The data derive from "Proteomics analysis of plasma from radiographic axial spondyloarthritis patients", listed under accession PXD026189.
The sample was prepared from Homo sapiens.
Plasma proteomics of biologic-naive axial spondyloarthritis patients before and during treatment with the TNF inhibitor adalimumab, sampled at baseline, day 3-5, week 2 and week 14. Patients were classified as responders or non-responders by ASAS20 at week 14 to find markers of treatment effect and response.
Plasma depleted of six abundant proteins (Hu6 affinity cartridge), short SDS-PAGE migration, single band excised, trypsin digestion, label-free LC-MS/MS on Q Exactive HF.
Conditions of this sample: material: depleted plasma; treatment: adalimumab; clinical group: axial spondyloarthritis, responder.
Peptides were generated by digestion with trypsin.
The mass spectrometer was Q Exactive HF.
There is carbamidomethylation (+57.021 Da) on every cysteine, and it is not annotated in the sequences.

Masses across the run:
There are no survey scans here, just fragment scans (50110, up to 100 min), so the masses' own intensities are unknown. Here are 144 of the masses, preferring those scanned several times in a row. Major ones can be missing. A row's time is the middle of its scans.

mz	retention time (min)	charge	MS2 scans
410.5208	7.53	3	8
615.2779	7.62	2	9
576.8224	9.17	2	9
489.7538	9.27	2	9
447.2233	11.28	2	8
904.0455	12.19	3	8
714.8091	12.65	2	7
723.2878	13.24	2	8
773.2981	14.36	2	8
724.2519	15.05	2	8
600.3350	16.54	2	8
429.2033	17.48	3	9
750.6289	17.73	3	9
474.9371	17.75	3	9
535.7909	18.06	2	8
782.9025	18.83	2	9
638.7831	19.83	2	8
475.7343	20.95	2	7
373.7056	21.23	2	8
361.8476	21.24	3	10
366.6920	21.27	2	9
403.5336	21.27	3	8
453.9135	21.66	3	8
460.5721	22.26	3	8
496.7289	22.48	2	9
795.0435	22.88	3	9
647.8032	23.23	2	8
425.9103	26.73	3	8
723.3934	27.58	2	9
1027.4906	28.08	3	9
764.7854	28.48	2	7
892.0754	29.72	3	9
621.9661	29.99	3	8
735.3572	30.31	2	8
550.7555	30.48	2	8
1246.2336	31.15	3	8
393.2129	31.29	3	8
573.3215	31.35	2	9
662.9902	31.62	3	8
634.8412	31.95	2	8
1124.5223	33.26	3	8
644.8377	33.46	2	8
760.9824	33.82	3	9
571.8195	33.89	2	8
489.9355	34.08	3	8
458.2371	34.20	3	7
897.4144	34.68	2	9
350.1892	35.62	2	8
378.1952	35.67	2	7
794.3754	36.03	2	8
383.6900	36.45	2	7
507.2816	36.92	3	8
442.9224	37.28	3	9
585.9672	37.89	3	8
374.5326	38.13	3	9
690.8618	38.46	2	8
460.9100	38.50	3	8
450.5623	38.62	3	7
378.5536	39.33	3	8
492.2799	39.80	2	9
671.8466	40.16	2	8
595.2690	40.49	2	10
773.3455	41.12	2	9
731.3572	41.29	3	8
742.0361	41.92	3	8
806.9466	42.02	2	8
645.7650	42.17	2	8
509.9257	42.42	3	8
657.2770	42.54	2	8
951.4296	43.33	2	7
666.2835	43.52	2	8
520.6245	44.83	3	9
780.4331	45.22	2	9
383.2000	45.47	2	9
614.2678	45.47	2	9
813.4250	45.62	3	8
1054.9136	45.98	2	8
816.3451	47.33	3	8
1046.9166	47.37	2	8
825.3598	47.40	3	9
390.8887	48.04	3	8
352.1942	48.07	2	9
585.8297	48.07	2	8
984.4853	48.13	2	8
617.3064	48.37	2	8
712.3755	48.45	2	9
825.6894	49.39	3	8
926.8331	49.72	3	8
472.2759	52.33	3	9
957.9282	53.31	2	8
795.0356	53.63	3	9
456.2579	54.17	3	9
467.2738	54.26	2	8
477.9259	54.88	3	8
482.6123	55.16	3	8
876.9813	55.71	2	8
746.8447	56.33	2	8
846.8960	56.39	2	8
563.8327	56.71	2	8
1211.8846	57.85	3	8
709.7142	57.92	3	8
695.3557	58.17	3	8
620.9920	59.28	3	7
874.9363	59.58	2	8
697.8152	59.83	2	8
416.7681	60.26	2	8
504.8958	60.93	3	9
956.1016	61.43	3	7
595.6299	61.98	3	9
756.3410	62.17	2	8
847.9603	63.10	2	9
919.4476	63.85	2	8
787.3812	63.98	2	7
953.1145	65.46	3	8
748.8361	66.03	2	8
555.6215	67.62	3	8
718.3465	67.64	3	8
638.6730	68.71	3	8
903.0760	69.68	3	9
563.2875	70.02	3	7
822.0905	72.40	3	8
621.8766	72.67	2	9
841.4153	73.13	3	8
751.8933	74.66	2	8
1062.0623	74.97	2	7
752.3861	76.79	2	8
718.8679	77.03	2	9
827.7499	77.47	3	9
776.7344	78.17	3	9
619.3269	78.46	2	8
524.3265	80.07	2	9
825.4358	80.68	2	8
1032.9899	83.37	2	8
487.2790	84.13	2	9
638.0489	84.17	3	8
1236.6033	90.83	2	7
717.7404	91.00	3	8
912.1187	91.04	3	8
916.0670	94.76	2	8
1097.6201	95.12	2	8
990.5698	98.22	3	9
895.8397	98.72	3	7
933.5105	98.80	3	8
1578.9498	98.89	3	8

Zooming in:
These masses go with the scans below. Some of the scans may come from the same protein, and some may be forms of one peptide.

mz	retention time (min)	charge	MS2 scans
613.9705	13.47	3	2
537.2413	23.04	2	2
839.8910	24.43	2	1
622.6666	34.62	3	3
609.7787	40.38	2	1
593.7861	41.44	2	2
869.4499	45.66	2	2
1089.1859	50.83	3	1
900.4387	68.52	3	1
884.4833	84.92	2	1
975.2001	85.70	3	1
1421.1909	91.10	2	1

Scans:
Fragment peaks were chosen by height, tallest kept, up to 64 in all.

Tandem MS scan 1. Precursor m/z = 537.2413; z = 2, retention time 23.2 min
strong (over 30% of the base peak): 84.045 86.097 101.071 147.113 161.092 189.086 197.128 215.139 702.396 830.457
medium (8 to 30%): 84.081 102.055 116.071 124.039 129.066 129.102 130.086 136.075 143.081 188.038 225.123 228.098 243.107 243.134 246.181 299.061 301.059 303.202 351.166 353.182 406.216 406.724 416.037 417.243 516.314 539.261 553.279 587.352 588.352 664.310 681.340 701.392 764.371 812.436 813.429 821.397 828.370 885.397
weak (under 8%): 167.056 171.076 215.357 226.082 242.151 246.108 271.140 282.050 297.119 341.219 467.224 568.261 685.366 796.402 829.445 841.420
Putative peptide: TSGM[Oxidation]QFCVK (prob. 99%)
Assignments: {"immonium Q-NH3": 84.045, "immonium K-NH3": 84.081, "immonium Q": 101.071, "y1-H2O": 129.102, "y1-NH3": 130.086, "y1": 147.113, "a2": 161.092, "b2-H2O": 171.076, "b2": 189.086, "b3-H2O": 228.098, "b3": 246.108, "y2": 246.181, "y3": 406.216, "y4": 553.279, "y5-NH3": 664.310, "y5": 681.340, "y6-CH4SO": 764.371, "y7-CH4SO": 821.397, "y6": 828.370, "y7": 885.397}
Probably co-isolated: EIQNAVNGVK (2+, m/z 536.29): b2 243.134, y3 303.202, y4 417.243, y5 516.314, y6 587.352, y7 701.392

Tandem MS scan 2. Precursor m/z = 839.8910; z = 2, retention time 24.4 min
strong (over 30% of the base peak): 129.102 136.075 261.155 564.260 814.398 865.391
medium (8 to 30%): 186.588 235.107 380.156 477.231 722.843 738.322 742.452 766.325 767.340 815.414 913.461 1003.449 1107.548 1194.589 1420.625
Putative peptide: FSYSSGHVHLSSENK (prob. 99%)
Assignments: {"y1-H2O": 129.102, "immonium Y": 136.075, "b2": 235.107, "y2": 261.155, "b3-H2O": 380.156, "y4": 477.231, "y5": 564.260, "y13++": 722.843, "a7": 738.322, "b7": 766.325, "y7": 814.398, "b8": 865.391, "y8": 913.461, "y10": 1107.548, "y11": 1194.589}

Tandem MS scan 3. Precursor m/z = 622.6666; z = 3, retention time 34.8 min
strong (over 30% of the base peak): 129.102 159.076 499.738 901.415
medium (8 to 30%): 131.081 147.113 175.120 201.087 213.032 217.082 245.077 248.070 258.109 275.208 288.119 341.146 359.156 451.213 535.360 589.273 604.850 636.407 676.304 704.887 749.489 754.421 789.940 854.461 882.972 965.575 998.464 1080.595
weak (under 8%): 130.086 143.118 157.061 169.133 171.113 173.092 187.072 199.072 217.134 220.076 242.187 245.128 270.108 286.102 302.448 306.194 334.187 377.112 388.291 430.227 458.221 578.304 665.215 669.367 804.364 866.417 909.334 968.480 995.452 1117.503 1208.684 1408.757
Putative peptide: TGEAVAEKDSEITFIKK (prob. 99%)
Assignments: {"y1-H2O": 129.102, "y1-NH3": 130.086, "a2": 131.081, "internal-AV-CO": 143.118, "y1": 147.113, "b2": 159.076, "internal-AV": 171.113, "internal-EA-CO": 173.092, "internal-GE": 187.072, "internal-SE-H2O": 199.072, "internal-EA": 201.087, "internal-SE": 217.082, "internal-IK": 242.187, "internal-GEA": 258.109, "b3-H2O": 270.108, "y2": 275.208, "b3": 288.119, "b4-H2O": 341.146, "b4": 359.156, "y3": 388.291, "a5": 430.227, "b9++": 451.213, "b5": 458.221, "y4": 535.360, "y10++": 604.850, "y5": 636.407, "y11++": 669.367, "y12++": 704.887, "y6": 749.489, "y13++": 754.421, "y14++": 789.940, "y15++": 854.461, "y16++": 882.972, "y8": 965.575, "y9": 1080.595, "b11": 1117.503, "y10": 1208.684, "y12": 1408.757}

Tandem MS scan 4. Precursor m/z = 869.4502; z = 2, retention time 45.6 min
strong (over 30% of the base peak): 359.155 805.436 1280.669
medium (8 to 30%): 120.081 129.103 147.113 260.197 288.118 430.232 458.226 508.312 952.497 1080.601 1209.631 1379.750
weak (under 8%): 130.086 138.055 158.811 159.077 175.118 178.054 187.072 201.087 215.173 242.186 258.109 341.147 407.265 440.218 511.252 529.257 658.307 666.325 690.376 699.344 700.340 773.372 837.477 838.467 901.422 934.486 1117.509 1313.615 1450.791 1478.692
Relative to scan 3, this peptide measures about 128.09 Da lighter. Shared peaks include scan 3's b2, b3, b4, b5, b11 and y1. Moved by the same mass: that scan's y3 to 260.197 (y2 here), y4 to 407.265 (y3 here), y5 to 508.312 (y4 here), y8 to 837.477 (y7 here), y9 to 952.497 (y8 here).
Putative peptide: TGEAVAEKDSEITFIK (prob. 99%)
Assignments: {"immonium F": 120.081, "y1-H2O": 129.103, "y1-NH3": 130.086, "y1": 147.113, "b2": 159.077, "internal-GE": 187.072, "internal-EA": 201.087, "y2-H2O": 242.186, "internal-GEA": 258.109, "y2": 260.197, "b3": 288.118, "b4-H2O": 341.147, "b4": 359.155, "y3": 407.265, "a5": 430.232, "b5-H2O": 440.218, "b5": 458.226, "y4": 508.312, "b6-H2O": 511.252, "b6": 529.257, "b7": 658.307, "b13++": 666.325, "y12++": 690.376, "y7": 837.477, "b9": 901.422, "y8-H2O": 934.486, "y8": 952.497, "y9": 1080.601, "b11": 1117.509, "y10": 1209.631, "y11": 1280.669, "b13-H2O": 1313.615, "y12": 1379.750, "y13": 1450.791, "b14": 1478.692}

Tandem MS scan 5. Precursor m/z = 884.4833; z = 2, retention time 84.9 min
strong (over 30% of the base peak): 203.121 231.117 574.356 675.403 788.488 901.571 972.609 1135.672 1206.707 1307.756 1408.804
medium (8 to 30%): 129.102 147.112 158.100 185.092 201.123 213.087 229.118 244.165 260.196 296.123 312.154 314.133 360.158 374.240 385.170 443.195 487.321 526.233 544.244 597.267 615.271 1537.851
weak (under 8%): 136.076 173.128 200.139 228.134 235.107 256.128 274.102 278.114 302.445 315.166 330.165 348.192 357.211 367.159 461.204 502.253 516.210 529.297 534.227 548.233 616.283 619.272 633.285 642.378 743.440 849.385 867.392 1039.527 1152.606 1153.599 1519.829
Putative peptide: MVETTAYALLTSLNLK (prob. 99%)
Assignments: {"y1-H2O": 129.102, "immonium Y": 136.076, "y1": 147.112, "internal-SL-CO": 173.128, "internal-LN-CO": 200.139, "internal-SL": 201.123, "a2": 203.121, "internal-LN": 228.134, "internal-VE": 229.118, "b2": 231.117, "internal-AY": 235.107, "y2": 260.196, "internal-VET-H2O": 312.154, "internal-SLN": 315.166, "internal-VET": 330.165, "internal-YAL": 348.192, "y3-NH3": 357.211, "b3": 360.158, "y3": 374.240, "b4-H2O": 443.195, "b4": 461.204, "y4": 487.321, "b5-H2O": 544.244, "y5": 574.356, "b6": 633.285, "y6": 675.403, "y7": 788.488, "b8-H2O": 849.385, "b8": 867.392, "y8": 901.571, "y9": 972.609, "y10": 1135.672, "y11": 1206.707, "y12": 1307.756, "y13": 1408.804, "y14-H2O": 1519.829, "y14": 1537.851}

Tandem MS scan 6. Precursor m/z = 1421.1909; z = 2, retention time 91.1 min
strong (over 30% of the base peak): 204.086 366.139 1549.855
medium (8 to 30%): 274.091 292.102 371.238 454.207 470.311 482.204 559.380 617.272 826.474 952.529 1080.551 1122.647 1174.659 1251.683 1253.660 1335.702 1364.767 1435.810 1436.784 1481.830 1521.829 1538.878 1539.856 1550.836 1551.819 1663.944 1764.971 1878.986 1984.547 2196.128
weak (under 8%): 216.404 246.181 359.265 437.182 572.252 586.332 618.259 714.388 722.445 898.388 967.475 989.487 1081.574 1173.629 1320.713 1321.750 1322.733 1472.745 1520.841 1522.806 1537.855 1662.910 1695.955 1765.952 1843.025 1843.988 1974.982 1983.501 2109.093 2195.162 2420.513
Putative peptide: YGGGFYSTQDTIN[Deamidated]AIEGLTEYSLLVK via the M+1 peak (prob. 80%); YGGGFYSTQ[Deamidated]DTINAIEGLTEYSLLVK via the M+1 peak (prob. 5%); another sequence or form (prob. 15%)
Assignments under the best match: {"y2": 246.181, "y3": 359.265, "a5": 454.207, "b5": 482.204, "y5": 559.380, "y6": 722.445, "y8": 952.529, "y10": 1122.647, "y11": 1251.683, "y12": 1364.767, "y13": 1435.810, "y14": 1550.836, "y16": 1764.971, "y19": 2109.093, "y20": 2196.128}

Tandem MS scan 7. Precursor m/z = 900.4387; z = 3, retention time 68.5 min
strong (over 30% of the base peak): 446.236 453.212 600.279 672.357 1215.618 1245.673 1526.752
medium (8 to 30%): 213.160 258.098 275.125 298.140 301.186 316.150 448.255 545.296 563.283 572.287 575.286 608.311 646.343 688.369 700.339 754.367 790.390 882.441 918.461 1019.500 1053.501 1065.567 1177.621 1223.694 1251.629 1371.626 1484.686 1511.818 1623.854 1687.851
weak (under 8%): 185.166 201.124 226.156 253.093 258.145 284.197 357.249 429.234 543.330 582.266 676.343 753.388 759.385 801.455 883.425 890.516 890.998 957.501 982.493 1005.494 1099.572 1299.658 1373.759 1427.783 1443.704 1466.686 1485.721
Putative peptide: EKFSDASYQSIN[Deamidated]IPVTQNMVPSSR (prob. 60%); EKFSDASYQ[Deamidated]SINIPVTQNMVPSSR (prob. 25%); another sequence or form (prob. 15%)
The doubt is over which residue is modified.
Assignments under the best match: {"b2": 258.145, "internal-SIN[Deamidated]-H2O": 298.140, "internal-SIN[Deamidated]": 316.150, "internal-SIN[Deamidated]I": 429.234, "y4": 446.236, "y5": 545.296, "y11++": 608.311, "y6": 676.343, "y7": 790.390, "b16-H2O++": 882.441, "y8": 918.461, "y9": 1019.500, "y11": 1215.618, "b12": 1371.626, "y13": 1443.704, "b13-H2O": 1466.686, "b13": 1484.686}

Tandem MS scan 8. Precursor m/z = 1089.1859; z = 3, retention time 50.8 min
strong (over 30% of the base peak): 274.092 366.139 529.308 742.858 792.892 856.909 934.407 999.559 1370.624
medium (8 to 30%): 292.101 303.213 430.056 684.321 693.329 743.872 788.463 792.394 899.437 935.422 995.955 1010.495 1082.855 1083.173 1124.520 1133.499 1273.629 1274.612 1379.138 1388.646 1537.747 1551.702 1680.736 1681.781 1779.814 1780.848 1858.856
Putative peptide: EIRKEEYGHNEVVEYDCNPNFIINGPK via the M+2 peak (prob. 85%); EIRKEEYGHNEVVEYDCN[Deamidated]PNFIINGPK via the M+1 peak (prob. 5%)
The 1 Da shift has two readings: isotope or deamidation.
Assignments under the best match: {"b11-H2O++": 684.321, "b11++": 693.329, "b12++": 742.858, "y7": 788.463, "b13++": 792.394, "b13++ isotope": 792.892, "b14++": 856.909, "b16++": 995.955, "y9": 999.559, "parent-NH3+++": 1082.855, "b9-H2O": 1124.520, "y11": 1273.629, "y12-H2O": 1370.624, "y12": 1388.646, "y13": 1551.702, "y14": 1680.736, "y15": 1779.814, "b15-NH3": 1858.856}

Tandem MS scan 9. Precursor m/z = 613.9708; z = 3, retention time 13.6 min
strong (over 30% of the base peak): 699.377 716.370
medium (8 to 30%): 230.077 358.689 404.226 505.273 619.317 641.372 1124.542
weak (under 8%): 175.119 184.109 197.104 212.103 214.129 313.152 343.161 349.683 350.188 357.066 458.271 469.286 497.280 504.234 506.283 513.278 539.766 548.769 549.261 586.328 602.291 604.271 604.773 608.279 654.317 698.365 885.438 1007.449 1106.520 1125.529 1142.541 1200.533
Putative peptide: DNLQHKDSSVPNTGTAR (prob. 99%)
Assignments: {"y1": 175.119, "internal-PN-CO": 184.109, "internal-PN": 212.103, "b2": 230.077, "internal-PNT": 313.152, "b3": 343.161, "y7-H2O++": 349.683, "y7++": 358.689, "y4": 404.226, "b9-H2O++": 504.234, "y5": 505.273, "y6-NH3": 602.291, "b5": 608.279, "y6": 619.317, "y7-H2O": 698.365, "y7": 716.370, "y9-NH3": 885.438, "b9-H2O": 1007.449, "b10-H2O": 1106.520, "b10": 1124.542}

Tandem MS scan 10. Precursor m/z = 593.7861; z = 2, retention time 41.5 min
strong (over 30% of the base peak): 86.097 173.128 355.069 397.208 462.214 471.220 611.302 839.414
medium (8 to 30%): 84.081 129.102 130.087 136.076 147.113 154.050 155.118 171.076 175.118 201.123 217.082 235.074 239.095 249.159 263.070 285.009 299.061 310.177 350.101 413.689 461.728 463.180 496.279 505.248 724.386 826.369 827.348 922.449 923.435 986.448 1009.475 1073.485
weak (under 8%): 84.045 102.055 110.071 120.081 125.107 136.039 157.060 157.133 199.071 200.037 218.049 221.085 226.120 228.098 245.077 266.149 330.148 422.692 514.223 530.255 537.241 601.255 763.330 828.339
Putative peptide: LSM[Oxidation]DIDVSYK (prob. 99%)
Assignments: {"immonium K-NH3": 84.081, "immonium L/I": 86.097, "y1-H2O": 129.102, "y1-NH3": 130.087, "immonium Y": 136.076, "y1": 147.113, "a2": 173.128, "b2": 201.123, "internal-SM[Oxidation]": 235.074, "internal-M[Oxidation]D": 263.070, "y2": 310.177, "b3-H2O": 330.148, "internal-SM[Oxidation]D": 350.101, "y3": 397.208, "b4": 463.180, "y4": 496.279, "y9-CH4SO++": 505.248, "y9++": 537.241, "y5": 611.302, "y6": 724.386, "y7": 839.414, "y8-CH4SO": 922.449, "y8": 986.448, "y9": 1073.485}

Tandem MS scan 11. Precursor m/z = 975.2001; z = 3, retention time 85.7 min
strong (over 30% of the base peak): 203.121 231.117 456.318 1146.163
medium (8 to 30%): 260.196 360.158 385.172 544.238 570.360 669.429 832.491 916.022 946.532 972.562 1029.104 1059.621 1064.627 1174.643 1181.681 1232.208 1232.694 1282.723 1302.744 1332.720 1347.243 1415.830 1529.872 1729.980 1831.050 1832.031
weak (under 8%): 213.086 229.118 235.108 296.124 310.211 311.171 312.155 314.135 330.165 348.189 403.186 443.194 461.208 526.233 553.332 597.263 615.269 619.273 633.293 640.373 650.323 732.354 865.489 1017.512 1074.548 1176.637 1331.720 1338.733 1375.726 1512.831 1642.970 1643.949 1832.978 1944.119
Against scan 5, this peptide measures about 1155.63 Da heavier. Shared peaks include scan 5's b2, b3, b4, b6 and y2. Shifted by that mass: scan 5's y1 to 1302.744 (y11 here), y3 to 1529.872 (y13 here), y4 to 1642.970 (y14 here), y5 to 1729.980 (y15 here), y6 to 1831.050 (y16 here).
Putative peptide: MVETTAYALLTSLNLKDINYVNPVIK (prob. 99%)
Assignments: {"a2": 203.121, "internal-VE": 229.118, "b2": 231.117, "internal-AY": 235.108, "y2": 260.196, "internal-PVI": 310.211, "internal-VNP": 311.171, "internal-VET-H2O": 312.155, "internal-VET": 330.165, "internal-YAL": 348.189, "b3": 360.158, "b4-H2O": 443.194, "y4": 456.318, "b4": 461.208, "b5-H2O": 544.238, "y5-NH3": 553.332, "y5": 570.360, "b6": 633.293, "y6": 669.429, "y7": 832.491, "y15++": 865.489, "y16++": 916.022, "y8": 946.532, "y17++": 972.562, "y18++": 1029.104, "y9": 1059.621, "y19++": 1064.627, "y20++": 1146.163, "y10": 1174.643, "y21++": 1181.681, "y22++": 1232.208, "y23++": 1282.723, "y11": 1302.744, "b24++": 1332.720, "y24-NH3++": 1338.733, "y24++": 1347.243, "y12": 1415.830, "y13-NH3": 1512.831, "y13": 1529.872, "y14": 1642.970, "y15": 1729.980, "y16": 1831.050, "y17": 1944.119}

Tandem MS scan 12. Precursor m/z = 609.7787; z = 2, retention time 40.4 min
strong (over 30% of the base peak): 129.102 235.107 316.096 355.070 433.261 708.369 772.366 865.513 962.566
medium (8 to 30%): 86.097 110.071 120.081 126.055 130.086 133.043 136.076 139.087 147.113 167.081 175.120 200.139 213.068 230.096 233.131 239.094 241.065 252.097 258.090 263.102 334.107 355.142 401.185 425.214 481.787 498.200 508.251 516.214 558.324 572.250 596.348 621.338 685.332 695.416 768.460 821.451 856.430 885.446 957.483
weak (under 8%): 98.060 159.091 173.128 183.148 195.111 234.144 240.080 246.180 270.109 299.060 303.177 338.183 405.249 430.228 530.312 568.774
Putative peptide: EGM[Oxidation]LSIM[Oxidation]SYR (prob. 99%)
Assignments: {"immonium L/I": 86.097, "immonium Y": 136.076, "y1": 175.120, "b3-CH4SO": 270.109, "b3-H2O": 316.096, "b3": 334.107, "y2": 338.183, "y3": 425.214, "y4-CH4SO": 508.251, "b5-H2O": 516.214, "y4": 572.250, "y5-CH4SO": 621.338, "y5": 685.332, "y6-CH4SO": 708.369, "y6": 772.366, "y7-CH4SO": 821.451, "y7": 885.446}
Probably co-isolated: CPPPPLPINSK (2+, m/z 610.33): y1 147.113, y2 234.144, b2 258.090, b3 355.142, y5 558.324, y7 768.460, y8 865.513, y9 962.566

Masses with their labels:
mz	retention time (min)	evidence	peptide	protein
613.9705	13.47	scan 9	DNLQHKDSSVPNTGTAR	C5
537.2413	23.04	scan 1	TSGM[Oxidation]QFCVK	C5
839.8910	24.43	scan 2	FSYSSGHVHLSSENK	C5
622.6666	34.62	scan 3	TGEAVAEKDSEITFIKK	C5
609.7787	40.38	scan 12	EGM[Oxidation]LSIM[Oxidation]SYR	C5
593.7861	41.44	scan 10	LSM[Oxidation]DIDVSYK	C5
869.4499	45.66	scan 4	TGEAVAEKDSEITFIK	C5
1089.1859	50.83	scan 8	EIRKEEYGHNEVVEYDCNPNFIINGPK via the M+2 peak	CFHR5
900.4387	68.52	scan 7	EKFSDASYQSIN[Deamidated]IPVTQNMVPSSR (site uncertain)	C5
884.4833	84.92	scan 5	MVETTAYALLTSLNLK	C5
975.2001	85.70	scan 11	MVETTAYALLTSLNLKDINYVNPVIK	C5
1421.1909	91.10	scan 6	YGGGFYSTQDTIN[Deamidated]AIEGLTEYSLLVK via the M+1 peak (uncertain)	C5

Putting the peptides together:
- Scans 1, 2, 3, 4, 5, 6, 7, 9, 10, 11 and 12: 11 peptides of Complement C5 (C5, P01031). These scans cover residues 64-78, 516-539, 850-858, 1051-1060, 1230-1272, 1280-1305, 1309-1318 and 1587-1603 of its 1676 residues.